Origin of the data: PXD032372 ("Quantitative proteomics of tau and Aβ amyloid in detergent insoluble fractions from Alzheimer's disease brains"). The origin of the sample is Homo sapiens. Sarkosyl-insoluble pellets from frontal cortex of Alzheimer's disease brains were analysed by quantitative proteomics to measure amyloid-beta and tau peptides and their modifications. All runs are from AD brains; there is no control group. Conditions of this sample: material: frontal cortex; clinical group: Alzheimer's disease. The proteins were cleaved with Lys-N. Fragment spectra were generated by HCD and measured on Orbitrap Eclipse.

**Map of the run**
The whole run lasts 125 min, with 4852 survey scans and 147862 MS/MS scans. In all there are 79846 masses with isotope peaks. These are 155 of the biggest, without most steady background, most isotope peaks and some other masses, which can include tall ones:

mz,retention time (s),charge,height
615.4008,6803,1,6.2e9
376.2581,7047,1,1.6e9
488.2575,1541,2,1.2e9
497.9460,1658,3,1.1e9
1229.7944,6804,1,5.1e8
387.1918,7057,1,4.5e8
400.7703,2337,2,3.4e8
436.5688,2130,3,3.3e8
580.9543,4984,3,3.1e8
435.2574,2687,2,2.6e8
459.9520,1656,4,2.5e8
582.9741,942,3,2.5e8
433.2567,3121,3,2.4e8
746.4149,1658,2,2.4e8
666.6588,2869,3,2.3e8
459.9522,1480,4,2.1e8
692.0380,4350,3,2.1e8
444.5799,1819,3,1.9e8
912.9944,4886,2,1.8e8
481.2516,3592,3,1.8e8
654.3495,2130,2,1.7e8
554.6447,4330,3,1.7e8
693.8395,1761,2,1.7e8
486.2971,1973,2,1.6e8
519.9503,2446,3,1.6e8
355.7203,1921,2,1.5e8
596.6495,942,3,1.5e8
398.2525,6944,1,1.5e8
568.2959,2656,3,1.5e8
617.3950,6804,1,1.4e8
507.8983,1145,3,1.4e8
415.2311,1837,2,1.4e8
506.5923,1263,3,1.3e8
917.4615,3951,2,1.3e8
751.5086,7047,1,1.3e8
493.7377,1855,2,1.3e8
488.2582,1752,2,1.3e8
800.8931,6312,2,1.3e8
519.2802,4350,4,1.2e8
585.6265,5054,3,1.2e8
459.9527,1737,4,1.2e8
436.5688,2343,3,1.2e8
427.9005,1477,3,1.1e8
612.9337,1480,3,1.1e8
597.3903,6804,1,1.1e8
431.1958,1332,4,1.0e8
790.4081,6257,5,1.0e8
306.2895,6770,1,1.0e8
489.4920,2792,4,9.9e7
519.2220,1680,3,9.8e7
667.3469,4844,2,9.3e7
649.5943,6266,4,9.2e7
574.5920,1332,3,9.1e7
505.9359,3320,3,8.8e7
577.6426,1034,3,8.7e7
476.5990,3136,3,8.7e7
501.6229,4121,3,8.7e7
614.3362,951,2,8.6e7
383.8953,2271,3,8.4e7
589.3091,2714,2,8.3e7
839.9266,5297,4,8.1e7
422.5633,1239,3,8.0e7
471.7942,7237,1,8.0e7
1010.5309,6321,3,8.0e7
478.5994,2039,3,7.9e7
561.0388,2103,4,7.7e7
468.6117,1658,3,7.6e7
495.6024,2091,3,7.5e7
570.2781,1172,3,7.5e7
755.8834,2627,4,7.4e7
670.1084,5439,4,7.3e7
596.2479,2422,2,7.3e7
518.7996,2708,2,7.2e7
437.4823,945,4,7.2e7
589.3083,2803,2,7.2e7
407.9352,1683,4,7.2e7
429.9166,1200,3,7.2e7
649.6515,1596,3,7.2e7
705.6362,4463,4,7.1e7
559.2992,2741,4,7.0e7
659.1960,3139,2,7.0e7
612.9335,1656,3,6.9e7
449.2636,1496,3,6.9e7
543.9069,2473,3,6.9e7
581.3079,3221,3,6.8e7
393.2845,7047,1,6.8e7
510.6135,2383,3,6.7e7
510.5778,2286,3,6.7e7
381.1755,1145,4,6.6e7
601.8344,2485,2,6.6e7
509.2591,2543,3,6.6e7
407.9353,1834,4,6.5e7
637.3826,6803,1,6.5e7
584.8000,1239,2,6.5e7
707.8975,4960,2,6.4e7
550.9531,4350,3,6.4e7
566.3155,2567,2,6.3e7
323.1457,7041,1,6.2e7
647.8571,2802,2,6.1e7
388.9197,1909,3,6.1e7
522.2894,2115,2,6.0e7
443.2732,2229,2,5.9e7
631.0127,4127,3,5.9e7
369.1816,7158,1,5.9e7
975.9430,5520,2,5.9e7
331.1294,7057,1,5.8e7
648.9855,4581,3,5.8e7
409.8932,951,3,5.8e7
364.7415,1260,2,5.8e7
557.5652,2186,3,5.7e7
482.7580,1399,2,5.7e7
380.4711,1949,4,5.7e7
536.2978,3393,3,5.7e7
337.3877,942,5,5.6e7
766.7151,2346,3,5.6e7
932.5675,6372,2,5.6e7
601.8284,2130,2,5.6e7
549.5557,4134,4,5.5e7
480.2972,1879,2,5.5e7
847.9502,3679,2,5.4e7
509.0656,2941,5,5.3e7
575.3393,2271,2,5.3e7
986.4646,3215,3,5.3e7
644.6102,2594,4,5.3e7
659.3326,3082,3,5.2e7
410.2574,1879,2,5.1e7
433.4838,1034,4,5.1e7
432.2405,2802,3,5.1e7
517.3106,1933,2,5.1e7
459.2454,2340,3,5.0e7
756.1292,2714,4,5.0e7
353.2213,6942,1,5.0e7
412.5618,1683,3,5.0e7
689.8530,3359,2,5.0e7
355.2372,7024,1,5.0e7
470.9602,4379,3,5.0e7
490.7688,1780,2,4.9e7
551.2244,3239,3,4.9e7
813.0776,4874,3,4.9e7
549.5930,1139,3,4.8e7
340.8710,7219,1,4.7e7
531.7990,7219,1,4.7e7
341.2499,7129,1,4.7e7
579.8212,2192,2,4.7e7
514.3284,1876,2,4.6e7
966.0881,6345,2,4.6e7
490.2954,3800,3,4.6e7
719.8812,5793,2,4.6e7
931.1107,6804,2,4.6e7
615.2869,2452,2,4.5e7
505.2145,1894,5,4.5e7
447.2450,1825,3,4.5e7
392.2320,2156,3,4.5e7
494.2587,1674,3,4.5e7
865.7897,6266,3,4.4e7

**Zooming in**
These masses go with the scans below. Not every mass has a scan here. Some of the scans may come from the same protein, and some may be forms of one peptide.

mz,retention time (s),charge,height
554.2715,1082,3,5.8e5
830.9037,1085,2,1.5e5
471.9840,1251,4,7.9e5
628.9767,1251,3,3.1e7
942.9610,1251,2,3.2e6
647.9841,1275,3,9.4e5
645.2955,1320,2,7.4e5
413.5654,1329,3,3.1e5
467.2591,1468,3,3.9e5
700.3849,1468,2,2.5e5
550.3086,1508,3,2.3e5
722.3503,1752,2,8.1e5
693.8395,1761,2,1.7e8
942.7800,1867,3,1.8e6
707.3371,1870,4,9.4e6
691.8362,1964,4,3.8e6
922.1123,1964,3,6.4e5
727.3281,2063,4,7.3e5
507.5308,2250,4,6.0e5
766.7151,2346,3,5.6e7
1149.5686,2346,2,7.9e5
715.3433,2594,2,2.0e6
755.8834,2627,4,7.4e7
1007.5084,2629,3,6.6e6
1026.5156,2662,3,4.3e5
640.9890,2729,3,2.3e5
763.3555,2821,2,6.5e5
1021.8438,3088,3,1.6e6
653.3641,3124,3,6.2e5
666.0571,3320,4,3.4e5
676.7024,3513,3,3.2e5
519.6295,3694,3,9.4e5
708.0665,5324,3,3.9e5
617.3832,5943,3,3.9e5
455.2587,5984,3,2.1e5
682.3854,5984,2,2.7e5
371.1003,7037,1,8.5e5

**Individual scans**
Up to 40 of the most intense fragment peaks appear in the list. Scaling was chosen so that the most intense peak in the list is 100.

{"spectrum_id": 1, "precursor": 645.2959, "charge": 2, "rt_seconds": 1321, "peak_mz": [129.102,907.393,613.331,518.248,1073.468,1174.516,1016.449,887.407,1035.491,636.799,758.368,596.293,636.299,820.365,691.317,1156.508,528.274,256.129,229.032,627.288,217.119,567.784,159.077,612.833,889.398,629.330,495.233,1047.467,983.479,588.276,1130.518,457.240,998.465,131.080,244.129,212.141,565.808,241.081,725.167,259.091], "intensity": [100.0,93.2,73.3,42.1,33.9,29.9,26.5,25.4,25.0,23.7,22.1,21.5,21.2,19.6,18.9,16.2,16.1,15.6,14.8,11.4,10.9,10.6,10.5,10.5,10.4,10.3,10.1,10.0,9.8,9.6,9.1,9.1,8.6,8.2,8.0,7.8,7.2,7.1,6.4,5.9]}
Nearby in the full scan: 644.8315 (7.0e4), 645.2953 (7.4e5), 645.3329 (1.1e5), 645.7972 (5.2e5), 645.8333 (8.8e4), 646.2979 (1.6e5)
Candidates, best first:
1. KAEGAATEEEGTP: 0.99
Protein: Brain acid soluble protein 1 (BASP1, P80723)
Fragment annotation: 217.119 -> y2; 244.129 -> internal-AAT; 256.129 -> y3-H2O; 457.240 -> b5; 528.274 -> b6; 629.330 -> b7; 758.368 -> b8; 887.407 -> b9; 1016.449 -> b10; 1073.468 -> b11; 1156.508 -> b12-H2O; 1174.516 -> b12

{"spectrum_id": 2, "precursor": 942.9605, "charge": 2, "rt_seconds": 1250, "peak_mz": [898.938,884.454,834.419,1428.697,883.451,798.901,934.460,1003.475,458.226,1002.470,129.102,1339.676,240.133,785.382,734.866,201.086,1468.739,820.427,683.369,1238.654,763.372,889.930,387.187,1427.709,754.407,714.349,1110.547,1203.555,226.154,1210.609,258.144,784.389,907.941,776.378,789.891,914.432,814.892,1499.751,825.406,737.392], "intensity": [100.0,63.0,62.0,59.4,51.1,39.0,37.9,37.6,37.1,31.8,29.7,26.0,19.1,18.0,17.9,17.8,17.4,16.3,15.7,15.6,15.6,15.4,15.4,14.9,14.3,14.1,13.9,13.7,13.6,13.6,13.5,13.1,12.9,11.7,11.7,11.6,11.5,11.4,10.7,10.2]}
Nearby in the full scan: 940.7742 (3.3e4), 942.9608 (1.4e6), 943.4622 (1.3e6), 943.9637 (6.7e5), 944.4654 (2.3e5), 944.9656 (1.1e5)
Candidates, best first:
1. KEEAPKAEPEKTEGAAEA: 0.90
Protein: Brain acid soluble protein 1 (BASP1, P80723)
Fragment annotation: 201.086 -> y2-H2O; 240.133 -> b2-H2O; 258.144 -> b2; 387.187 -> b3; 458.226 -> b4; 683.369 -> b6; 714.349 -> y14^2+; 737.392 -> b7-NH3; 754.407 -> b7; 776.378 -> y8; 789.891 -> b15-NH3^2+; 825.406 -> b16-NH3^2+; 883.451 -> b8; 889.930 -> b17-NH3^2+; 934.460 -> prec-NH3^2+; 1002.470 -> y10; 1003.475 -> y10 isotope; 1427.709 -> y14

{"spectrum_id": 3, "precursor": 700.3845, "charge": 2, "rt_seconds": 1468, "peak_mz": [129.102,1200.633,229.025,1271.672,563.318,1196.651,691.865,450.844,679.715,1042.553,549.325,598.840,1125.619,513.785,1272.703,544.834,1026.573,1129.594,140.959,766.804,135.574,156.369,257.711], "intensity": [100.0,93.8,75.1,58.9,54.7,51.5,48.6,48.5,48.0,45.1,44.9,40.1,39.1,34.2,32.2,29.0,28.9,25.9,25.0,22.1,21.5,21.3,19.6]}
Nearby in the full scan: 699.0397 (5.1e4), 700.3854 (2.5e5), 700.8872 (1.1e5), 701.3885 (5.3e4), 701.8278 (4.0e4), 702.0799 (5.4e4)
Candidates, best first:
1. KAASAAQRELVAQG: 0.99
Protein: Talin-1 (TLN1, Q9Y490)
Fragment annotation: 513.785 -> b10^2+; 563.318 -> b11^2+; 598.840 -> b12^2+; 691.865 -> prec-NH3^2+; 1026.573 -> b10; 1042.553 -> y10; 1125.619 -> b11; 1129.594 -> y11; 1196.651 -> b12; 1200.633 -> y12; 1271.672 -> y13

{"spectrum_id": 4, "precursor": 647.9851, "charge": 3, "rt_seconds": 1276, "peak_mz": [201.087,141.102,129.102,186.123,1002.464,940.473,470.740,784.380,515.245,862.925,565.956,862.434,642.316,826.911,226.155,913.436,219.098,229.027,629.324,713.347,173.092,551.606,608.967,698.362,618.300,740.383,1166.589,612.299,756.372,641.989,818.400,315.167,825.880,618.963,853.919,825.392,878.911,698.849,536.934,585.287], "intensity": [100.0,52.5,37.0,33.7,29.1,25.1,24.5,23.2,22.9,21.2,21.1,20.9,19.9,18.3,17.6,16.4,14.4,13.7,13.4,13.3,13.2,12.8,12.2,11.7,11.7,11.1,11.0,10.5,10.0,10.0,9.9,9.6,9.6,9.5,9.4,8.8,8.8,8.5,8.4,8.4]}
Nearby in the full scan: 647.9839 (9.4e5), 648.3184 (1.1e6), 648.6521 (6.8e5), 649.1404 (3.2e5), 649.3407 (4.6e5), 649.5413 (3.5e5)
Compared with scan 2, the neutral mass is about 57.03 Da heavier. Recurring here: scan 2's y10. Shifted by that mass: that scan's b2 to 315.167, b4 to 515.245, b6 to 740.383, b8 to 940.473.
Candidates, best first:
1. [Carbamidomethyl]-KEEAPKAEPEKTEGAAEA: 0.60
2. K[Carbamidomethyl]EEAPKAEPEKTEGAAEA: 0.20
3. KE[Carbamidomethyl]EAPKAEPEKTEGAAEA: 0.05
The peaks do not settle the modification site.
Protein: Brain acid soluble protein 1 (BASP1, P80723)
Fragment annotation for the leading candidate: 186.123 -> b1; 201.087 -> y2-H2O; 219.098 -> y2; 226.155 -> internal-PK; 315.167 -> b2; 470.740 -> b8^2+; 515.245 -> b4; 585.287 -> internal-PEKTE; 612.299 -> b5; 641.989 -> prec-H2O^3+; 642.316 -> prec-NH3^3+; 698.362 -> b12^2+; 740.383 -> b6; 818.400 -> b15-NH3^2+; 826.911 -> b15^2+; 853.919 -> b16-NH3^2+; 862.434 -> b16^2+; 878.911 -> y17^2+; 940.473 -> b8; 1002.464 -> y10; 1166.589 -> b10

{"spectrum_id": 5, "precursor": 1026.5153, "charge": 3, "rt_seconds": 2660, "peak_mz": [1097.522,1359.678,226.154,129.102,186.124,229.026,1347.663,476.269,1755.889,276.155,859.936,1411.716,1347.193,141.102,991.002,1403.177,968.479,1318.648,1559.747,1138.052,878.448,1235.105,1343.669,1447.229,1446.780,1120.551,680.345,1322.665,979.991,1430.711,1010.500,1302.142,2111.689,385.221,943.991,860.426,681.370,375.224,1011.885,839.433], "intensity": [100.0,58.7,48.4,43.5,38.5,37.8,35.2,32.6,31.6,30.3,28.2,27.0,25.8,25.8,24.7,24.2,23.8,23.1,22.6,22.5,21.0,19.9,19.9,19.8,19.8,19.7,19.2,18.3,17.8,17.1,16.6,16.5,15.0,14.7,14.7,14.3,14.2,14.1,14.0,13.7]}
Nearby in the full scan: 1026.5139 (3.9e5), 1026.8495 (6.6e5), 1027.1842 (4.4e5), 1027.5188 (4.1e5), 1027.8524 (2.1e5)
Candidates, best first:
1. [Carbamidomethyl]-KAQGPAASAEEPKPVEAPAANSDQTVTVKE: 0.60
2. K[Carbamidomethyl]AQGPAASAEEPKPVEAPAANSDQTVTVKE: 0.20
The peaks do not settle the modification site.
Protein: Brain acid soluble protein 1 (BASP1, P80723), if the peptide is right
Fragment annotation for the leading candidate: 186.124 -> b1; 226.154 -> internal-PK; 276.155 -> y2; 375.224 -> y3; 385.221 -> b3; 476.269 -> y4; 680.345 -> y13^2+; 681.370 -> b7; 839.433 -> b9; 859.936 -> b17^2+; 878.448 -> y17^2+; 943.991 -> b19^2+; 968.479 -> b10; 991.002 -> y19^2+; 1097.522 -> b11; 1120.551 -> y10; 1318.648 -> y26^2+; 1322.665 -> b13; 1343.669 -> b27-NH3^2+; 1347.193 -> y27^2+; 1359.678 -> y13; 1430.711 -> y14; 1559.747 -> y15; 1755.889 -> y17

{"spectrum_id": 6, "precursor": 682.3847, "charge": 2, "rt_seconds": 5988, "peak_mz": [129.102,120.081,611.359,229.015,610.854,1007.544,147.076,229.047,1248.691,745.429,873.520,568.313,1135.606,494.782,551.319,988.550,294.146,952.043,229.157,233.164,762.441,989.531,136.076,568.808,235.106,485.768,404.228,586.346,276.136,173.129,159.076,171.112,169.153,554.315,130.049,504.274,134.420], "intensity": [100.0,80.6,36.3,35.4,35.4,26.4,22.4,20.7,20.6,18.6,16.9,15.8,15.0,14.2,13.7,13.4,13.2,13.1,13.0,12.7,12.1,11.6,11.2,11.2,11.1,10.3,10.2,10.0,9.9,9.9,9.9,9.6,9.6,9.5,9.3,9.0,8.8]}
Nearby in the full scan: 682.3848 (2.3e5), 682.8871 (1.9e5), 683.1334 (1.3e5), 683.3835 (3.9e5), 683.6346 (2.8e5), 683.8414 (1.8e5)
Candidates, best first:
1. KAGFLDLKDFLP: 0.99
Protein: Talin-1 (TLN1, Q9Y490)
Fragment annotation: 120.081 -> imm F; 229.157 -> y2; 276.136 -> internal-AGF; 404.228 -> b4; 485.768 -> b9-H2O^2+; 494.782 -> b9^2+; 554.315 -> y9^2+; 568.313 -> b10^2+; 745.429 -> b7; 873.520 -> b8; 988.550 -> b9; 1135.606 -> b10; 1248.691 -> b11

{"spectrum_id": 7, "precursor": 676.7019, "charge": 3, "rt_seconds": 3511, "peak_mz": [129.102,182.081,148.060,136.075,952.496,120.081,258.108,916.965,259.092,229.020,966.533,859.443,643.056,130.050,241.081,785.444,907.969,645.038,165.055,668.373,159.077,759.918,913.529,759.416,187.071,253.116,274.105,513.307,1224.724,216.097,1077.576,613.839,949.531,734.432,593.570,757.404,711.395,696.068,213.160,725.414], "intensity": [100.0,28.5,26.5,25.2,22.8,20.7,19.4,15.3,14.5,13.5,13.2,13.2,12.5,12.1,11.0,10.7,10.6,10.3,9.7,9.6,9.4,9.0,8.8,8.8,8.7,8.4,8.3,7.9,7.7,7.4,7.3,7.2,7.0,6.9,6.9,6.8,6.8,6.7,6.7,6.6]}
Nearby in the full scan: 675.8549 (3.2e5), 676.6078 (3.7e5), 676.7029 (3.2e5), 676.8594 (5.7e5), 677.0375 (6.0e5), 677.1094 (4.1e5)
Candidates, best first:
1. KVLVEDTKVLVQNAAGSQE: 0.60
Protein: Talin-1 (TLN1, Q9Y490), if the peptide is right
Fragment annotation: 130.050 -> y1-H2O; 148.060 -> y1; 258.108 -> y2-H2O; 259.092 -> y2-NH3; 725.414 -> b13-NH3^2+; 785.444 -> b7; 913.529 -> b8

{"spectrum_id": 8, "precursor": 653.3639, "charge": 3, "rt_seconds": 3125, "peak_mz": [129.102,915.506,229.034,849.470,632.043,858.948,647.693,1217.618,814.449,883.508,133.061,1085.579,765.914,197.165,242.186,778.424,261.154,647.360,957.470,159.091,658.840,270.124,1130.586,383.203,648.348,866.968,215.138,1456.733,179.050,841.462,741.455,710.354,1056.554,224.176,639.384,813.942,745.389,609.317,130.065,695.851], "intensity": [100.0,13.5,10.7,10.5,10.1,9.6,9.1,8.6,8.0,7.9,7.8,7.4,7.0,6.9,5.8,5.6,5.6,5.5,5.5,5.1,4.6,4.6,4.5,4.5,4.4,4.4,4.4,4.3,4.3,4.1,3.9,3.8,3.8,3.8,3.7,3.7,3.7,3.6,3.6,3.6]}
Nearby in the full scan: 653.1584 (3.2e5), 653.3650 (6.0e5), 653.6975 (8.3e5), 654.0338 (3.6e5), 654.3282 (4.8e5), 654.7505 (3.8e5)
Candidates, best first:
1. KLWTLVSEQTRVNAAKN: 0.99
Protein: Large ribosomal subunit protein uL15 (RPL27A, P46776)
Fragment annotation: 133.061 -> y1; 159.091 -> imm W; 224.176 -> b2-H2O; 242.186 -> b2; 261.154 -> y2; 609.317 -> y11^2+; 647.360 -> prec-H2O^3+; 647.693 -> prec-NH3^3+; 658.840 -> y12^2+; 741.455 -> b6; 765.914 -> y14^2+; 778.424 -> b13^2+; 813.942 -> b14^2+; 849.470 -> b15^2+; 858.948 -> y15^2+; 915.506 -> y16^2+; 1085.579 -> b9; 1130.586 -> y10; 1217.618 -> y11

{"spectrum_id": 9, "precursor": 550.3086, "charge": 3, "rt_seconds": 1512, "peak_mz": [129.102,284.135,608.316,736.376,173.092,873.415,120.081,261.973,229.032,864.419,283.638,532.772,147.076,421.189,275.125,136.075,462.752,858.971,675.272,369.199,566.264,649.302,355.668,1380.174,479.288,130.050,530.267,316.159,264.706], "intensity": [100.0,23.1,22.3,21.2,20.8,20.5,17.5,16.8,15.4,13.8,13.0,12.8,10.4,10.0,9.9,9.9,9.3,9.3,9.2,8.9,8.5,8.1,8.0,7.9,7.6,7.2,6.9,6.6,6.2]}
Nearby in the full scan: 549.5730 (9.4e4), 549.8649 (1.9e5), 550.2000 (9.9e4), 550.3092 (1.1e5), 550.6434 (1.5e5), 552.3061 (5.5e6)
Candidates, best first:
1. KKSTVLQQQYNRVG: 0.90
Protein: Talin-1 (TLN1, Q9Y490)
Fragment annotation: 129.102 -> b2^2+; 136.075 -> imm Y; 608.316 -> y5; 736.376 -> y6; 864.419 -> y7

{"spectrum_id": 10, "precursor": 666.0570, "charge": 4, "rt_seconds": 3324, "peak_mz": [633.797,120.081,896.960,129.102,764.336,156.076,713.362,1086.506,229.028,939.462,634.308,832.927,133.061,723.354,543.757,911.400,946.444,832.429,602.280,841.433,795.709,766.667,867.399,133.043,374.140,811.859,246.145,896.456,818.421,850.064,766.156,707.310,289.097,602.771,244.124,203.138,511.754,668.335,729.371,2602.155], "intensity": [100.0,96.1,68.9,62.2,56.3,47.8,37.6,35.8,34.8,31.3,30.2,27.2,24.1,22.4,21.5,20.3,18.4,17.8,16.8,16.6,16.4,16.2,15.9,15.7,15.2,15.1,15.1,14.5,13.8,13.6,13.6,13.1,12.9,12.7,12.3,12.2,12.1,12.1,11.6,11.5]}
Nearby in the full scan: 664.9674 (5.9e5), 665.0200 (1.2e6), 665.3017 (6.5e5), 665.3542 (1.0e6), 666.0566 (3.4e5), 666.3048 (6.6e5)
Candidates, best first:
1. KAC[Carbamidomethyl]EFAGFQC[Carbamidomethyl]QIQFGPHNEQKH: 0.60
Protein: Talin-1 (TLN1, Q9Y490), if the peptide is right
Fragment annotation: 120.081 -> imm F; 133.043 -> imm C(cam); 156.076 -> y1; 602.280 -> y10-H2O^2+; 602.771 -> y10-NH3^2+; 707.310 -> b6; 723.354 -> y12-NH3^2+; 764.336 -> b7; 867.399 -> y14-NH3^2+; 911.400 -> b8; 946.444 -> y8

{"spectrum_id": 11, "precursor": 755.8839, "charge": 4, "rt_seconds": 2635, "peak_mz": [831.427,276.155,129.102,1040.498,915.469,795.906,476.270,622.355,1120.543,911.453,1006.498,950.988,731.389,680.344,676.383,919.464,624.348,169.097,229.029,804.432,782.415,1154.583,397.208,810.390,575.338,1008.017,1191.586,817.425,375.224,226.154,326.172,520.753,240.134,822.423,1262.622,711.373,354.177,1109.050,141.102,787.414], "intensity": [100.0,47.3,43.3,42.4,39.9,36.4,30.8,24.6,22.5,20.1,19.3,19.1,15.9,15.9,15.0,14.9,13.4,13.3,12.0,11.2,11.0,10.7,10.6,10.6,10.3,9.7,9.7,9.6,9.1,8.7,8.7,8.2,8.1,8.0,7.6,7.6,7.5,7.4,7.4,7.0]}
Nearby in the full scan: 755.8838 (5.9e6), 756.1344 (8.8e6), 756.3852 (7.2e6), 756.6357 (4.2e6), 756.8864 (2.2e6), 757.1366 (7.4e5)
Candidates, best first:
1. KAQGPAASAEEPKPVEAPAANSDQTVTVKE: 0.99
Protein: Brain acid soluble protein 1 (BASP1, P80723)
Fragment annotation: 141.102 -> internal-PA-CO; 169.097 -> internal-PA; 226.154 -> internal-PK; 240.134 -> internal-PAA; 276.155 -> y2; 326.172 -> internal-PVE; 354.177 -> internal-AQGP; 375.224 -> y3; 397.208 -> internal-PVEA; 476.270 -> y4; 520.753 -> b11^2+; 575.338 -> y5; 622.355 -> internal-PKPVEA; 624.348 -> b7; 676.383 -> y6; 680.344 -> y13^2+; 711.373 -> b8; 731.389 -> b15^2+; 782.415 -> b9; 787.414 -> y7-NH3; 795.906 -> b16^2+; 804.432 -> y7; 822.423 -> b17-H2O^2+; 831.427 -> b17^2+; 911.453 -> b10; 915.469 -> b19^2+; 919.464 -> y8; 950.988 -> b20^2+; 1006.498 -> y9; 1008.017 -> b21^2+; 1040.498 -> b11; 1109.050 -> b23^2+; 1120.543 -> y10; 1191.586 -> y11; 1262.622 -> y12

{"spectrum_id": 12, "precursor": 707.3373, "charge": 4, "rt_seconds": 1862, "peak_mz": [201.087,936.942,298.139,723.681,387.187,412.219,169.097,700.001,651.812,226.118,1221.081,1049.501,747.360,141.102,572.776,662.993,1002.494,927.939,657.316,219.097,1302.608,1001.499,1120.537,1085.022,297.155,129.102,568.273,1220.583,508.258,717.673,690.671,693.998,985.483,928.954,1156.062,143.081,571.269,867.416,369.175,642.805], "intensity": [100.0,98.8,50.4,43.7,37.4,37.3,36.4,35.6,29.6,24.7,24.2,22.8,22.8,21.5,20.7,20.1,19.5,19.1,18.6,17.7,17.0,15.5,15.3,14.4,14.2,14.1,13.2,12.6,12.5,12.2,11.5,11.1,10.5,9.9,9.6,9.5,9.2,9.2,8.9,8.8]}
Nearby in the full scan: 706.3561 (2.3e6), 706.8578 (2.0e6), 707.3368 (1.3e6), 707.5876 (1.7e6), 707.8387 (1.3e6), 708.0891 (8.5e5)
Candidates, best first:
1. KKAEGAATEEEGTPKESEPQAAAEPAEA: 0.90
Protein: Brain acid soluble protein 1 (BASP1, P80723)
Fragment annotation: 129.102 -> b2^2+; 141.102 -> internal-PA-CO; 143.081 -> internal-AA; 169.097 -> internal-PA; 201.087 -> y2-H2O; 219.097 -> y2; 226.118 -> internal-PQ; 297.155 -> internal-PQA; 298.139 -> internal-AEP; 369.175 -> y4-H2O; 387.187 -> y4; 508.258 -> b10^2+; 568.273 -> internal-PQAAAE; 571.269 -> internal-PKESE; 572.776 -> b11^2+; 642.805 -> b13-H2O^2+; 651.812 -> b13^2+; 657.316 -> b19^3+; 700.001 -> b20^3+; 723.681 -> b21^3+; 747.360 -> b22^3+; 927.939 -> b18-H2O^2+; 936.942 -> b18^2+; 1049.501 -> b20^2+; 1085.022 -> b21^2+; 1120.537 -> b22^2+; 1156.062 -> b23^2+; 1220.583 -> b24^2+; 1221.081 -> b24^2+ isotope; 1302.608 -> b13

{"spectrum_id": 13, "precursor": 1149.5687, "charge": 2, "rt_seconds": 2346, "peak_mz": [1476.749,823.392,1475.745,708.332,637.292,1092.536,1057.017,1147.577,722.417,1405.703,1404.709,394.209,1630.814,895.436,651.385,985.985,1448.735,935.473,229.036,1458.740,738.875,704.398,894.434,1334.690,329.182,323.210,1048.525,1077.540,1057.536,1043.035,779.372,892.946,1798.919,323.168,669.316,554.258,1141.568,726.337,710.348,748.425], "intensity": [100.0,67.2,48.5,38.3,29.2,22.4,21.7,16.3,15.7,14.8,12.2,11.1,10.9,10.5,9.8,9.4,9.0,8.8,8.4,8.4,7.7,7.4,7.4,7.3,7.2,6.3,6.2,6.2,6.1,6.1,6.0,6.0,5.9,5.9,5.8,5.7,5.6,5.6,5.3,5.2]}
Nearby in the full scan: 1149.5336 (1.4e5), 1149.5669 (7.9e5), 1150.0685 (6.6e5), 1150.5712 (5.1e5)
Candidates, best first:
1. KAEPPKAPEQEQAAPGPAAGGEAP: 0.90
Protein: Brain acid soluble protein 1 (BASP1, P80723)
Fragment annotation: 323.168 -> internal-APGP; 323.210 -> internal-PPK; 329.182 -> b3; 394.209 -> internal-PGPAA; 554.258 -> y7-H2O; 651.385 -> b6; 669.316 -> y8; 704.398 -> b7-H2O; 708.332 -> y9-H2O; 722.417 -> b7; 726.337 -> y9; 823.392 -> y10; 894.434 -> y11; 1404.709 -> b13; 1405.703 -> b13 isotope; 1458.740 -> b14-NH3; 1475.745 -> b14

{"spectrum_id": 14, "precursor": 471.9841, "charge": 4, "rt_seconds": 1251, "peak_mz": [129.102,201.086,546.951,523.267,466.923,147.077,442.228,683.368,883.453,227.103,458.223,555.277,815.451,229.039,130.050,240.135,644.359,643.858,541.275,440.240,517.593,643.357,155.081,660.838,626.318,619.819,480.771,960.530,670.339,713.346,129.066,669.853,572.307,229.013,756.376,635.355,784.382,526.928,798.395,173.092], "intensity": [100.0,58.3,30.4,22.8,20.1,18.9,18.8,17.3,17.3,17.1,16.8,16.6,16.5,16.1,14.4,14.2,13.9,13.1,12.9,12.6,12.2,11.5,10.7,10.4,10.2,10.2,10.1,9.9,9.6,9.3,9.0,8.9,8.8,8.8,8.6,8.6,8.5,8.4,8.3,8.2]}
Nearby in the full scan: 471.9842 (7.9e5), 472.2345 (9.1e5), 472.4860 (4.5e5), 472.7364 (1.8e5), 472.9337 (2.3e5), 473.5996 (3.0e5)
Same neutral mass as scan 2, at another charge and at about the same time. The peaks in common include scan 2's b4, b6 and b8.
Candidates, best first:
1. KEEAPKAEPEKTEGAAEA: 0.90
Protein: Brain acid soluble protein 1 (BASP1, P80723)
Fragment annotation: 201.086 -> y2-H2O; 240.135 -> b2-H2O; 442.228 -> b8^2+; 458.223 -> b4; 555.277 -> b5; 660.838 -> b12-H2O^2+; 669.853 -> b12^2+; 683.368 -> b6; 798.395 -> b15^2+; 883.453 -> b8

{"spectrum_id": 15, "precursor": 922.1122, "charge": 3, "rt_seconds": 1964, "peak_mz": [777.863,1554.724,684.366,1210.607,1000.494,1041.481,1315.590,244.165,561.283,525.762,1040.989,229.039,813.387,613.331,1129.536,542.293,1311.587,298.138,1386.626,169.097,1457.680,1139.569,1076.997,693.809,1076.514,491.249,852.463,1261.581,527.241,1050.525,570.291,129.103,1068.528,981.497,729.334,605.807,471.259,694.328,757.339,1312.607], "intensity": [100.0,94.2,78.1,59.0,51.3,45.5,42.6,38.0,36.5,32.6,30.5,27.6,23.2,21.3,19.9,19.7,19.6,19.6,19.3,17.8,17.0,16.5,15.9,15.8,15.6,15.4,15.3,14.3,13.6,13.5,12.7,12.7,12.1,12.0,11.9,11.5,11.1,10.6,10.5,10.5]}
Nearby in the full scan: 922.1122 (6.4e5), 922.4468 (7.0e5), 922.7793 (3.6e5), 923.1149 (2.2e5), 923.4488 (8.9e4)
Candidates, best first:
1. KAAEAAAAPAESAAPAAGEEPSKEEGEPK: 0.99
Protein: Brain acid soluble protein 1 (BASP1, P80723)
Fragment annotation: 129.103 -> y1-H2O; 169.097 -> internal-AP; 244.165 -> y2; 298.138 -> internal-PAE; 471.259 -> b5; 491.249 -> b11^2+; 525.762 -> b12-H2O^2+; 542.293 -> b6; 561.283 -> b13-H2O^2+; 570.291 -> b13^2+; 605.807 -> b14^2+; 613.331 -> b7; 684.366 -> b8; 729.334 -> y14^2+; 777.863 -> y15^2+; 813.387 -> y16^2+; 852.463 -> b10; 981.497 -> b11; 1000.494 -> y9; 1040.989 -> y21^2+; 1050.525 -> b12-H2O; 1068.528 -> b12; 1076.514 -> y22^2+; 1129.536 -> y10; 1139.569 -> b13; 1210.607 -> b14; 1315.590 -> y12; 1386.626 -> y13; 1457.680 -> y14; 1554.724 -> y15

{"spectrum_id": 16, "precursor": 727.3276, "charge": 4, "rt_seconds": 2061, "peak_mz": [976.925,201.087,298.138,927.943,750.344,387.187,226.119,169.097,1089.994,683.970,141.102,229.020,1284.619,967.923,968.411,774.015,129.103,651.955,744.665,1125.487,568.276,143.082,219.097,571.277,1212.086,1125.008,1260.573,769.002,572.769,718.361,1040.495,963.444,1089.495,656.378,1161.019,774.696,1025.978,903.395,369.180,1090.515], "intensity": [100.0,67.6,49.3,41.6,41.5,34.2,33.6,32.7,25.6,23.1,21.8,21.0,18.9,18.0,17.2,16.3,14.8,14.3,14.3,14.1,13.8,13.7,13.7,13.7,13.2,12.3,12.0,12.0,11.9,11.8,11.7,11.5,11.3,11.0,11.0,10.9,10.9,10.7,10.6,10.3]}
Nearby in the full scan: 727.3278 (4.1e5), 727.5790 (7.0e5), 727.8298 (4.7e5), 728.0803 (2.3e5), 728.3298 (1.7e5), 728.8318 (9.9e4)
Compared with scan 12, this peptide measures about 79.96 Da heavier. Shared peaks include scan 12's b2^2+, b11^2+, y2 and y4. Moved by the same mass, divided by the ion's charge: scan 12's b18^2+ to 976.925, b19^3+ to 683.970, b20^2+ to 1089.495, b21^2+ to 1125.008, b21^3+ to 750.344.
Candidates, best first:
1. KKAEGAATEEEGT[Phospho]PKESEPQAAAEPAEA: 0.65
2. KKAEGAAT[Phospho]EEEGTPKESEPQAAAEPAEA: 0.10
3. KKAEGAATEEEGTPKES[Phospho]EPQAAAEPAEA: 0.05
The peaks do not settle the modification site.
Protein: Brain acid soluble protein 1 (BASP1, P80723), if the peptide is right
Fragment annotation for the leading candidate: 129.103 -> b2^2+; 141.102 -> internal-PA-CO; 143.082 -> internal-AA; 169.097 -> internal-PA; 201.087 -> y2-H2O; 219.097 -> y2; 226.119 -> internal-PQ; 298.138 -> internal-AEP; 369.180 -> y4-H2O; 387.187 -> y4; 568.276 -> internal-PQAAAE; 571.277 -> internal-PKESE; 572.769 -> b11^2+; 656.378 -> b7; 683.970 -> b19^3+; 750.344 -> b21^3+; 774.015 -> b22^3+; 903.395 -> b17-H2O^2+; 927.943 -> b18-H3PO4^2+; 967.923 -> b18-H2O^2+; 968.411 -> b18-NH3^2+; 976.925 -> b18^2+; 1040.495 -> b20-H3PO4^2+; 1089.495 -> b20^2+; 1089.994 -> b20^2+ isotope; 1125.008 -> b21^2+; 1260.573 -> b24^2+; 1284.619 -> b13-H3PO4

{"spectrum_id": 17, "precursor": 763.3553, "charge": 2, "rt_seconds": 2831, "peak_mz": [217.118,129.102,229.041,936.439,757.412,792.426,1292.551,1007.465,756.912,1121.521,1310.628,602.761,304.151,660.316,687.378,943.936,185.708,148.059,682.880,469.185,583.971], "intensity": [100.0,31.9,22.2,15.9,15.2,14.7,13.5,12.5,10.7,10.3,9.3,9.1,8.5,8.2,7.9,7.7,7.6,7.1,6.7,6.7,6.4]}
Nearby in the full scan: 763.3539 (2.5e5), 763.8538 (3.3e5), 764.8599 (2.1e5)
Candidates, best first:
1. KSTVEDFEANTSPT: 0.90
Protein: Protein FAM171B (FAM171B, Q6P995)
Fragment annotation: 217.118 -> y2; 304.151 -> y3; 660.316 -> b6; 936.439 -> b8; 1007.465 -> b9; 1121.521 -> b10; 1292.551 -> b12-NH3

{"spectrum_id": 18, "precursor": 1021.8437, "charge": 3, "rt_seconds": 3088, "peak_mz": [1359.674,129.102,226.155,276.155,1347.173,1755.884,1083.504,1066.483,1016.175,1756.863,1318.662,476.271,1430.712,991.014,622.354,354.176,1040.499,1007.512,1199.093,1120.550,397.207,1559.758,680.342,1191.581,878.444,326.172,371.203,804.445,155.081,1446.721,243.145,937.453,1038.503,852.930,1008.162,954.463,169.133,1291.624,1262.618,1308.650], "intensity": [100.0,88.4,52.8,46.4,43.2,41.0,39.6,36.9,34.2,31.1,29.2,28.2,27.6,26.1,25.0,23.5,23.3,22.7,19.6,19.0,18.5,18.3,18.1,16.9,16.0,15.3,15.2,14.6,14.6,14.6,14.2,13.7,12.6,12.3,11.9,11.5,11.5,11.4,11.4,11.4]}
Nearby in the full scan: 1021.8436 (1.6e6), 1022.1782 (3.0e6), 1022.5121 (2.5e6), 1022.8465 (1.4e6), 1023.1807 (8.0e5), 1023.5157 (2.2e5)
Against scan 11, the neutral mass is about 43.00 Da heavier. The peaks in common include that scan's y2, y4, y7, y10, y11, y12 and y13^2+. Shifted by that mass, divided by the ion's charge: scan 11's b10 to 954.463, b11 to 1083.504, b17^2+ to 852.930.
Candidates, best first:
1. [Carbamyl]-KAQGPAASAEEPKPVEAPAANSDQTVTVKE: 0.80
Protein: Brain acid soluble protein 1 (BASP1, P80723), if the peptide is right
Fragment annotation: 155.081 -> internal-GP; 226.155 -> internal-PK; 243.145 -> b2; 276.155 -> y2; 326.172 -> internal-PVE; 354.176 -> b3-NH3; 371.203 -> b3; 397.207 -> internal-PVEA; 476.271 -> y4; 622.354 -> internal-PKPVEA; 680.342 -> y13^2+; 804.445 -> y7; 852.930 -> b17^2+; 878.444 -> y17^2+; 954.463 -> b10; 991.014 -> y19^2+; 1016.175 -> prec-NH3^3+; 1066.483 -> b11-NH3; 1083.504 -> b11; 1120.550 -> y10; 1191.581 -> y11; 1199.093 -> y23^2+; 1262.618 -> y12; 1291.624 -> b13-NH3; 1308.650 -> b13; 1318.662 -> y26^2+; 1347.173 -> y27^2+; 1359.674 -> y13; 1430.712 -> y14; 1446.721 -> y29^2+; 1559.758 -> y15; 1755.884 -> y17

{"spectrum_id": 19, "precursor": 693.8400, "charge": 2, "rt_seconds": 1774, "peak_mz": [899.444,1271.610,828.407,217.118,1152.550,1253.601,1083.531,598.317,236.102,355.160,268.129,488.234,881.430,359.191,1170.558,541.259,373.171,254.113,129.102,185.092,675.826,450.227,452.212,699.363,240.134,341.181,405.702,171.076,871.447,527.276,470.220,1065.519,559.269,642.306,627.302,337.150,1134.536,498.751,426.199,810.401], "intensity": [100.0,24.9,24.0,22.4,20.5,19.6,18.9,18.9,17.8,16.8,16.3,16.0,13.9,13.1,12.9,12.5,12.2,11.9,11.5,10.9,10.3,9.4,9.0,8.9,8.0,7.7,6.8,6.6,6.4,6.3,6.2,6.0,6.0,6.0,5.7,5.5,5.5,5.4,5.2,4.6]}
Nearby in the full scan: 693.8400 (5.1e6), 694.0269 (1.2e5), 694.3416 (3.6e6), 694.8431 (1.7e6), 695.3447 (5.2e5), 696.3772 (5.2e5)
Candidates, best first:
1. KETPAATEAPSSTP: 0.99
Protein: Brain acid soluble protein 1 (BASP1, P80723)
Fragment annotation: 185.092 -> internal-PS; 217.118 -> y2; 240.134 -> b2-H2O; 341.181 -> b3-H2O; 359.191 -> b3; 373.171 -> y4-H2O; 405.702 -> b8-H2O^2+; 450.227 -> b9^2+; 470.220 -> y5-H2O; 488.234 -> y5; 498.751 -> b10^2+; 527.276 -> b5; 541.259 -> y6-H2O; 559.269 -> y6; 598.317 -> b6; 627.302 -> b13-H2O^2+; 699.363 -> b7; 810.401 -> b8-H2O; 828.407 -> b8; 871.447 -> a9; 881.430 -> b9-H2O; 899.444 -> b9; 1065.519 -> b11-H2O; 1083.531 -> b11; 1152.550 -> b12-H2O; 1170.558 -> b12; 1253.601 -> b13-H2O; 1271.610 -> b13

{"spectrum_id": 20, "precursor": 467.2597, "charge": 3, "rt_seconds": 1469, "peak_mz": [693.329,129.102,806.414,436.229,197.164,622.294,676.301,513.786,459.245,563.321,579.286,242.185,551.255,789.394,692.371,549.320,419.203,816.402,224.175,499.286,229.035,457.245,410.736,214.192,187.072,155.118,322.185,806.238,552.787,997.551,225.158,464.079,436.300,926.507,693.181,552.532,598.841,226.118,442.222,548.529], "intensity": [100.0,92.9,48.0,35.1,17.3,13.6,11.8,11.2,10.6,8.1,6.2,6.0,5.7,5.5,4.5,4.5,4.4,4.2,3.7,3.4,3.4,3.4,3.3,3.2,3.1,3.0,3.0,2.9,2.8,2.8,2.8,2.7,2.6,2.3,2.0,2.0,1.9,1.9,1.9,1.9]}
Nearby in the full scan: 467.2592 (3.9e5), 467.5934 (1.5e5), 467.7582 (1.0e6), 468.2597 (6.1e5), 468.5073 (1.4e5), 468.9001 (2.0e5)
The same neutral mass as scan 3, in a different charge state and at about the same time. Shared peaks include that scan's b10^2+, b11^2+ and b12^2+.
Candidates, best first:
1. KAASAAQRELVAQG: 0.90
Protein: Talin-1 (TLN1, Q9Y490)
Fragment annotation: 187.072 -> y2-NH3; 457.245 -> b9^2+; 513.786 -> b10^2+; 563.321 -> b11^2+; 598.841 -> b12^2+
Likely co-fragmented peptide: KIAADFRN, charge 2, m/z 467.76; its peaks: 242.185 -> b2; 436.229 -> y3; 499.286 -> b5; 551.255 -> y4; 622.294 -> y5; 693.329 -> y6; 806.414 -> y7

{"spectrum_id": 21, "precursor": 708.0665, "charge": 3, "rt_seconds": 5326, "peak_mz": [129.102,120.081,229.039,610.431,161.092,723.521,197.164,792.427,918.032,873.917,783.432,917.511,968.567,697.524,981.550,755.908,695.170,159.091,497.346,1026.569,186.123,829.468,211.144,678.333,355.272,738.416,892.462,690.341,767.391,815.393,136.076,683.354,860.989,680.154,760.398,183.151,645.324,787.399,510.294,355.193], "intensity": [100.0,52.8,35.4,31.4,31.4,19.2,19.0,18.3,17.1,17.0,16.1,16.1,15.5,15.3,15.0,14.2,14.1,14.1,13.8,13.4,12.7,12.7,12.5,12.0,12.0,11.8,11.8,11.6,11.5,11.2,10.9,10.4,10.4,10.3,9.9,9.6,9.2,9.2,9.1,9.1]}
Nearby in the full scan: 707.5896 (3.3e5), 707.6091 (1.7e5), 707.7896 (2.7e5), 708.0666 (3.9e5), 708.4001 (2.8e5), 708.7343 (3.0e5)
Candidates, best first:
1. KLLAALLEDEGGSGRPLLQAA: 0.90
Protein: Talin-1 (TLN1, Q9Y490)
Fragment annotation: 161.092 -> y2; 355.272 -> b3; 497.346 -> b5; 610.431 -> b6; 723.521 -> b7; 755.908 -> b15^2+; 860.989 -> b17^2+; 917.511 -> b18^2+; 981.550 -> b19^2+; 1026.569 -> y11

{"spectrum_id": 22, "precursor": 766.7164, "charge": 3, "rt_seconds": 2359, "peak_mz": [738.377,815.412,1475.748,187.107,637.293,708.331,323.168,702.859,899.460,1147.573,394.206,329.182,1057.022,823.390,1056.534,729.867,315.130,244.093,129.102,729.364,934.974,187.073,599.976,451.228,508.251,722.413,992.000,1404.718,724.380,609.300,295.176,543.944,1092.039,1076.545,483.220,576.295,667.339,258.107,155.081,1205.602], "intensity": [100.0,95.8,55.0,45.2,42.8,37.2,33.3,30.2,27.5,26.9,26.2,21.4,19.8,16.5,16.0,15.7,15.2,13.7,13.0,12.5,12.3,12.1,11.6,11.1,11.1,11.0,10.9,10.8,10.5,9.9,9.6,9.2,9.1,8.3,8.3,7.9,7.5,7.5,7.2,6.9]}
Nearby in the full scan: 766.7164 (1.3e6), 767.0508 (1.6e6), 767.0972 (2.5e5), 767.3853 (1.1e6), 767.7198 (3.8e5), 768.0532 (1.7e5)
The same neutral mass as scan 13, at another charge and at about the same time. Shared peaks include that scan's b3, b7, b13, b14 and y10.
Candidates, best first:
1. KAEPPKAPEQEQAAPGPAAGGEAP: 0.99
Protein: Brain acid soluble protein 1 (BASP1, P80723)
Fragment annotation: 155.081 -> internal-PG; 187.107 -> y2; 244.093 -> internal-GGE; 258.107 -> internal-EQ; 315.130 -> internal-AGGE; 323.168 -> internal-APGP; 329.182 -> b3; 394.206 -> internal-PGPAA; 451.228 -> internal-PGPAAG; 483.220 -> y6-H2O; 667.339 -> b12^2+; 702.859 -> b13^2+; 708.331 -> y9-H2O; 722.413 -> b7; 729.364 -> b14-H2O^2+; 729.867 -> b14-NH3^2+; 738.377 -> b14^2+; 815.412 -> b16^2+; 823.390 -> y10; 899.460 -> b18^2+; 934.974 -> b19^2+; 992.000 -> b21^2+; 1092.039 -> b23^2+; 1205.602 -> b11; 1404.718 -> b13; 1475.748 -> b14

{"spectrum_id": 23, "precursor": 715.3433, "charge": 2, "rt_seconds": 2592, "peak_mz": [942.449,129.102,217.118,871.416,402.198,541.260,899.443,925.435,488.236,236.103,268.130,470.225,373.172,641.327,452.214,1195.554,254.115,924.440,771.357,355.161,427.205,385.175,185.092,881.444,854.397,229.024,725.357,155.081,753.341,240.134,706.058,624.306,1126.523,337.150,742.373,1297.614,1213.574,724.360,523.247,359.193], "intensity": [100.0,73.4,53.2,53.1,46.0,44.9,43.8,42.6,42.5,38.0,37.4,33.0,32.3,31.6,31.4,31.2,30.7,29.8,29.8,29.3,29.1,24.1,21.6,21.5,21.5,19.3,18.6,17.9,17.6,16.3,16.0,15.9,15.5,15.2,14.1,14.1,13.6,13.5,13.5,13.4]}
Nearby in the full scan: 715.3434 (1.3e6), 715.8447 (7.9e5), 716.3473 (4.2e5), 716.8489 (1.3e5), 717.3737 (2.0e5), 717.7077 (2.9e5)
Candidates, best first: unidentified

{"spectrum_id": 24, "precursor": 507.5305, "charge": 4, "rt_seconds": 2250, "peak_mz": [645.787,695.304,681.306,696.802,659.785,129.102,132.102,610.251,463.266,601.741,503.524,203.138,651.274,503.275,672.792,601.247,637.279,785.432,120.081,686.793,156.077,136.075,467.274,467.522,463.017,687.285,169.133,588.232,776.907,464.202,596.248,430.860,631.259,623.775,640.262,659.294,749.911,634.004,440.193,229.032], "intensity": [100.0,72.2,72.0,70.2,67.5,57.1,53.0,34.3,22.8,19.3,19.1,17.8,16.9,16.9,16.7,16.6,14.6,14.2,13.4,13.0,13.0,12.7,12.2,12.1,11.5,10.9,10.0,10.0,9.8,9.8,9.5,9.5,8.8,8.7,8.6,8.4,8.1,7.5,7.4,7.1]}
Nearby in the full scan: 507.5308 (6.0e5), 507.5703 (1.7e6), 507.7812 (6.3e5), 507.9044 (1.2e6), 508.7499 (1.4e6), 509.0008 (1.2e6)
Candidates, best first:
1. KERTHFTVRLTEAKPVD: 0.60
Protein: Large ribosomal subunit protein bL12m (MRPL12, P52815), if the peptide is right
Fragment annotation: 120.081 -> imm F; 503.275 -> prec-NH3^4+; 503.524 -> prec-NH3^4+ isotope; 749.911 -> b12^2+; 776.907 -> b13-NH3^2+; 785.432 -> b13^2+

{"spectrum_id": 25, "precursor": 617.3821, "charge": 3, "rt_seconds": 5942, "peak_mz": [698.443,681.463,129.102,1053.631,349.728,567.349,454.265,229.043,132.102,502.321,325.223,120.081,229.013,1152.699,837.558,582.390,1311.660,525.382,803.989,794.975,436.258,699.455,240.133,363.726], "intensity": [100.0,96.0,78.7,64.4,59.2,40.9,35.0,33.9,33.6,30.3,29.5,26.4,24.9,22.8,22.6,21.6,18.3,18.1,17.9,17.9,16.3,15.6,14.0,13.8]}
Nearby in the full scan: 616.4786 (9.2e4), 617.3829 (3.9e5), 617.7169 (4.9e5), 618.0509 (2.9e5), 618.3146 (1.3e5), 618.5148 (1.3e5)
Candidates, best first:
1. KGILLGVVGTDVPVKELL: 0.90
Protein: Voltage-dependent calcium channel subunit alpha-2/delta-3 (CACNA2D3, Q8IZS8)
Fragment annotation: 132.102 -> y1; 325.223 -> internal-PVK; 349.728 -> y6^2+; 454.265 -> internal-PVKE; 502.321 -> y4; 525.382 -> b5; 567.349 -> internal-PVKEL; 582.390 -> b6; 681.463 -> b7; 698.443 -> y6; 794.975 -> b16-NH3^2+; 837.558 -> b9; 1053.631 -> b11; 1152.699 -> b12

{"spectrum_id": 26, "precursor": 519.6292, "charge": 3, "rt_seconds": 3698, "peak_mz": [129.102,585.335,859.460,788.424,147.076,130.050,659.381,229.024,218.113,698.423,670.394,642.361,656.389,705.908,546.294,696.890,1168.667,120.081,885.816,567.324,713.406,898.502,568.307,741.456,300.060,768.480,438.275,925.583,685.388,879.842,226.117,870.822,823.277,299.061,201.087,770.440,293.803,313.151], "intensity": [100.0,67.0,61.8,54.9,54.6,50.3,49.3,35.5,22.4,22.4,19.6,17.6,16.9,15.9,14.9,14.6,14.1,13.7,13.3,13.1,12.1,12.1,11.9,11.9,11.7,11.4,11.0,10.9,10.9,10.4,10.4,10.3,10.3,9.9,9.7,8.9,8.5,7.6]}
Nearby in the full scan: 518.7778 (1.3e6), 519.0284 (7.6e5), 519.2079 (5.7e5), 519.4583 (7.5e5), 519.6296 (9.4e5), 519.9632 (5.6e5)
Candidates, best first:
1. KNLGTALAELRTAAQ: 0.99
Protein: Talin-1 (TLN1, Q9Y490)
Fragment annotation: 130.050 -> y1-NH3; 147.076 -> y1; 201.087 -> y2-NH3; 218.113 -> y2; 226.117 -> b2-NH3; 546.294 -> y5; 567.324 -> b6-H2O; 568.307 -> b6-NH3; 585.335 -> b6; 642.361 -> y6-NH3; 659.381 -> y6; 670.394 -> b13^2+; 698.423 -> b7; 705.908 -> b14^2+; 788.424 -> y7; 859.460 -> y8; 898.502 -> b9

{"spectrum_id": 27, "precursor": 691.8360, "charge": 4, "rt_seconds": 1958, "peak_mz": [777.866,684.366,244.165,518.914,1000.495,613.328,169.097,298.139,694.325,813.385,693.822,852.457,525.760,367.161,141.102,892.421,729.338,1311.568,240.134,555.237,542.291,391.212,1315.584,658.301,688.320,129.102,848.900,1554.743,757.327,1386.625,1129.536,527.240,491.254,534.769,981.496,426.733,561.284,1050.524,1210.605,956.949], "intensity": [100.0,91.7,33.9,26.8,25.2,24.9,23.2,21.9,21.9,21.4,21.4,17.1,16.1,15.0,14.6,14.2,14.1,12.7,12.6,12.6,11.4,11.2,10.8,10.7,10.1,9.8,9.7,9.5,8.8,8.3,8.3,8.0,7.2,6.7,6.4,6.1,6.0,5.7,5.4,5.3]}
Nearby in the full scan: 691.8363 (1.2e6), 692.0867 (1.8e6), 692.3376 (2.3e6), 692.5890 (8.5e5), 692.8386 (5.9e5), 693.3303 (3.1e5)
The same neutral mass as scan 15, at another charge and at about the same time. The peaks in common include that scan's y9, y10, y12, y13, y14^2+, y15, y15^2+ and y16^2+.
Candidates, best first:
1. KAAEAAAAPAESAAPAAGEEPSKEEGEPK: 0.99
Protein: Brain acid soluble protein 1 (BASP1, P80723)
Fragment annotation: 129.102 -> y1-H2O; 141.102 -> internal-AP-CO; 169.097 -> internal-AP; 240.134 -> internal-AAP; 244.165 -> y2; 298.139 -> internal-PAE; 391.212 -> b9^2+; 426.733 -> b10^2+; 491.254 -> b11^2+; 518.914 -> y15^3+; 525.760 -> b12-H2O^2+; 534.769 -> b12^2+; 542.291 -> b6; 555.237 -> internal-PAAGEE; 561.284 -> b13-H2O^2+; 613.328 -> b7; 658.301 -> y12^2+; 684.366 -> b8; 688.320 -> y6; 693.822 -> y13^2+; 694.325 -> y21^3+; 729.338 -> y14^2+; 777.866 -> y15^2+; 813.385 -> y16^2+; 848.900 -> y17^2+; 852.457 -> b10; 892.421 -> y18^2+; 956.949 -> y19^2+; 981.496 -> b11; 1000.495 -> y9; 1050.524 -> b12-H2O; 1129.536 -> y10; 1210.605 -> b14; 1315.584 -> y12; 1386.625 -> y13; 1554.743 -> y15

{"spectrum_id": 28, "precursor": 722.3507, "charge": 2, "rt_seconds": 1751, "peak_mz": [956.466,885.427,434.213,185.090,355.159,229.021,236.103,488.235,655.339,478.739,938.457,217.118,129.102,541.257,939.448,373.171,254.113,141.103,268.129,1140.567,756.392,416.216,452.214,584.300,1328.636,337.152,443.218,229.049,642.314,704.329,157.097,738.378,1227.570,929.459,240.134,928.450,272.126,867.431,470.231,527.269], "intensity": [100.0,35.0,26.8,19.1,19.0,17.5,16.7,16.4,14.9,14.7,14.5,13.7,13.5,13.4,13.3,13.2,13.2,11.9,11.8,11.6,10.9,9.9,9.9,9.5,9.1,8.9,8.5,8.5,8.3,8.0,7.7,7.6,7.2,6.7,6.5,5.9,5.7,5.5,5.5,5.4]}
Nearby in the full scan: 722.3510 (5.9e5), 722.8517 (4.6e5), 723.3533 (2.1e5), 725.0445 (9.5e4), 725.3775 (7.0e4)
Compared with scan 19, this peptide measures about 57.02 Da heavier. The peaks in common include scan 19's y2 and y5. Moved by the same mass: scan 19's b3 to 416.216, b5 to 584.300, b6 to 655.339, b7 to 756.392, b8 to 885.427.
Candidates, best first:
1. KE[Carbamidomethyl]TPAATEAPSSTP: 0.60
2. K[Carbamidomethyl]ETPAATEAPSSTP: 0.05
The peaks do not settle the modification site.
Protein: Brain acid soluble protein 1 (BASP1, P80723), if the peptide is right
Fragment annotation for the leading candidate: 157.097 -> internal-PS-CO; 185.090 -> internal-PS; 217.118 -> y2; 240.134 -> internal-PAA; 254.113 -> internal-PSS-H2O; 272.126 -> internal-PSS; 373.171 -> y4-H2O; 416.216 -> b3; 434.213 -> b8-H2O^2+; 443.218 -> b8^2+; 470.231 -> y5-H2O; 478.739 -> b9^2+; 488.235 -> y5; 527.269 -> b10^2+; 541.257 -> y6-H2O; 584.300 -> b5; 655.339 -> b6; 738.378 -> b7-H2O; 756.392 -> b7; 867.431 -> b8-H2O; 885.427 -> b8; 938.457 -> b9-H2O; 939.448 -> b9-NH3; 956.466 -> b9; 1140.567 -> b11; 1227.570 -> b12; 1328.636 -> b13

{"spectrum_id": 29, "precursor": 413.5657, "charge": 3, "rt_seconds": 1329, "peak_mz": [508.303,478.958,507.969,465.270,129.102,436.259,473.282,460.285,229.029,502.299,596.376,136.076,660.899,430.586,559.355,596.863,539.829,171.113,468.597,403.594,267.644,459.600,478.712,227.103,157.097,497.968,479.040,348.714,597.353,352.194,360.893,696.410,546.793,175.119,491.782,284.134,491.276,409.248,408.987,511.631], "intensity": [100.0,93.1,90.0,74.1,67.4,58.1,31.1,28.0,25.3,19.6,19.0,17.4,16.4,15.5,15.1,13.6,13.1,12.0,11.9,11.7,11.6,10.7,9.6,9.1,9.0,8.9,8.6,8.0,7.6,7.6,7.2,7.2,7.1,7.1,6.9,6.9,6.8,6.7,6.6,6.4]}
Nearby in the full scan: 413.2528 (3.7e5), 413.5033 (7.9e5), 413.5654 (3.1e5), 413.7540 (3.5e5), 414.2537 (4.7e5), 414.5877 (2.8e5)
Candidates, best first:
1. KEVGEHVVSVR: 0.90
Protein: Filamin-C (FLNC, Q14315)
Fragment annotation: 175.119 -> y1; 348.714 -> y6^2+; 460.285 -> y4; 491.276 -> y9^2+; 491.782 -> y9^2+ isotope; 546.793 -> y10-H2O^2+; 559.355 -> y5; 696.410 -> y6

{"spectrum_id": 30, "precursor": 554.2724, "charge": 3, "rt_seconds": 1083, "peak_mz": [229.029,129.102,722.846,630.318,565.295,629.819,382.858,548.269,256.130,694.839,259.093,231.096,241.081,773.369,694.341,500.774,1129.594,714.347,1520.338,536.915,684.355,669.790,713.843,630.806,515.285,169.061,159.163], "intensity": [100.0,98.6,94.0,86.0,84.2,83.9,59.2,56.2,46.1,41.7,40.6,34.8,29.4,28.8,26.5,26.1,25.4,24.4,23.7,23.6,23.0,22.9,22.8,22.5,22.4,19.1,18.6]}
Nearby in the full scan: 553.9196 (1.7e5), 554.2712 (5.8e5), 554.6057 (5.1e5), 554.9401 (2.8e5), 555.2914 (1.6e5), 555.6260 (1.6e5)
Candidates, best first:
1. KDKKAEGAATEEEGTP: 0.90
Protein: Brain acid soluble protein 1 (BASP1, P80723)
Fragment annotation: 231.096 -> internal-TE; 241.081 -> internal-EE-H2O; 256.130 -> y3-H2O; 259.093 -> internal-EE; 500.774 -> b10^2+; 548.269 -> prec-H2O^3+; 565.295 -> b11^2+; 629.819 -> b12^2+; 630.318 -> b12^2+ isotope; 694.341 -> b13^2+; 694.839 -> b13^2+ isotope; 713.843 -> b14-H2O^2+; 714.347 -> b14-NH3^2+; 722.846 -> b14^2+; 773.369 -> b15^2+; 1129.594 -> b11

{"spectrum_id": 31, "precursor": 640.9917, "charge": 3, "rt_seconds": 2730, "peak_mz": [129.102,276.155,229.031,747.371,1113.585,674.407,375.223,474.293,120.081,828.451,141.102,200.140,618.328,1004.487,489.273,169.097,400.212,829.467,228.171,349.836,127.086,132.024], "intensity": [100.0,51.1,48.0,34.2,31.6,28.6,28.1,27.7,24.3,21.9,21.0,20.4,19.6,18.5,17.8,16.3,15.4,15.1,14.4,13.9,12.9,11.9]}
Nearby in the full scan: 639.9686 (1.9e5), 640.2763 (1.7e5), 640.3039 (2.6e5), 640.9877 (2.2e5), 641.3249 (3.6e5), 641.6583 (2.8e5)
Candidates, best first:
1. KAAAFEEQENETVVVKE: 0.99
Protein: Talin-1 (TLN1, Q9Y490)
Fragment annotation: 120.081 -> imm F; 127.086 -> b3-H2O^2+; 200.140 -> b2; 228.171 -> internal-VK; 276.155 -> y2; 375.223 -> y3; 474.293 -> y4; 618.328 -> b6; 674.407 -> y6; 747.371 -> b7; 1004.487 -> b9

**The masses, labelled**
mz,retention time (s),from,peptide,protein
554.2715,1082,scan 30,KDKKAEGAATEEEGTP,BASP1
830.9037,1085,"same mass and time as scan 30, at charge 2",KDKKAEGAATEEEGTP,BASP1
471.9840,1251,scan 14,KEEAPKAEPEKTEGAAEA,BASP1
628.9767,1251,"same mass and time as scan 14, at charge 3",KEEAPKAEPEKTEGAAEA,BASP1
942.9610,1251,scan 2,KEEAPKAEPEKTEGAAEA,BASP1
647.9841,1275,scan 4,[Carbamidomethyl]-KEEAPKAEPEKTEGAAEA (site uncertain),BASP1
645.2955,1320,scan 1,KAEGAATEEEGTP,BASP1
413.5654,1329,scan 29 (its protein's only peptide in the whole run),KEVGEHVVSVR,FLNC (rests on one peptide)
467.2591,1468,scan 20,KAASAAQRELVAQG,TLN1
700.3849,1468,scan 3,KAASAAQRELVAQG,TLN1
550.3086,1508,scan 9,KKSTVLQQQYNRVG,TLN1
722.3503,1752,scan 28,KE[Carbamidomethyl]TPAATEAPSSTP (uncertain),"BASP1, if the peptide is right"
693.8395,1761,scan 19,KETPAATEAPSSTP,BASP1
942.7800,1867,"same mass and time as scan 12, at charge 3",KKAEGAATEEEGTPKESEPQAAAEPAEA,BASP1
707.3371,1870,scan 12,KKAEGAATEEEGTPKESEPQAAAEPAEA,BASP1
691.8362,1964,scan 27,KAAEAAAAPAESAAPAAGEEPSKEEGEPK,BASP1
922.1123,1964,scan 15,KAAEAAAAPAESAAPAAGEEPSKEEGEPK,BASP1
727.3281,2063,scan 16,KKAEGAATEEEGT[Phospho]PKESEPQAAAEPAEA (uncertain),"BASP1, if the peptide is right"
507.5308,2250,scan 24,KERTHFTVRLTEAKPVD (uncertain),"MRPL12, if the peptide is right"
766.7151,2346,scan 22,KAEPPKAPEQEQAAPGPAAGGEAP,BASP1
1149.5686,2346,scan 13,KAEPPKAPEQEQAAPGPAAGGEAP,BASP1
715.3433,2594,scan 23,unassigned,-
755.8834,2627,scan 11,KAQGPAASAEEPKPVEAPAANSDQTVTVKE,BASP1
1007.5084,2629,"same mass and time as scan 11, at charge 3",KAQGPAASAEEPKPVEAPAANSDQTVTVKE,BASP1
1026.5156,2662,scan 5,[Carbamidomethyl]-KAQGPAASAEEPKPVEAPAANSDQTVTVKE (uncertain),"BASP1, if the peptide is right"
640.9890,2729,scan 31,KAAAFEEQENETVVVKE,TLN1
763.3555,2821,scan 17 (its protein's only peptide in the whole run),KSTVEDFEANTSPT,FAM171B (rests on one peptide)
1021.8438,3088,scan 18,[Carbamyl]-KAQGPAASAEEPKPVEAPAANSDQTVTVKE (uncertain),"BASP1, if the peptide is right"
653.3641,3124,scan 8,KLWTLVSEQTRVNAAKN,RPL27A
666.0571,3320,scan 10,KAC[Carbamidomethyl]EFAGFQC[Carbamidomethyl]QIQFGPHNEQKH (uncertain),"TLN1, if the peptide is right"
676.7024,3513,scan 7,KVLVEDTKVLVQNAAGSQE (uncertain),"TLN1, if the peptide is right"
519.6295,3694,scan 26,KNLGTALAELRTAAQ,TLN1
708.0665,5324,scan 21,KLLAALLEDEGGSGRPLLQAA,TLN1
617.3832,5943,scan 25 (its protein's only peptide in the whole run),KGILLGVVGTDVPVKELL,CACNA2D3 (rests on one peptide)
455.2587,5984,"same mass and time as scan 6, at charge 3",KAGFLDLKDFLP,TLN1
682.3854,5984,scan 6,KAGFLDLKDFLP,TLN1
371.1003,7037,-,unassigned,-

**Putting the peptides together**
- Scans 1, 2, 4, 11, 12, 13, 14, 15, 19, 22, 27 and 30: 8 peptides of Brain acid soluble protein 1 (BASP1, P80723). These scans cover residues 22-51, 79-149 and 184-227 of its 227 residues. Scans 5, 16, 18 and 28 may belong here too.
- Scans 3, 6, 9, 20, 21, 26 and 31: 6 peptides of Talin-1 (TLN1, Q9Y490). These scans cover residues 256-267, 427-440, 592-612, 1025-1039, 2361-2374 and 2476-2492 of its 2541 residues. Scans 7 and 10 may belong here too.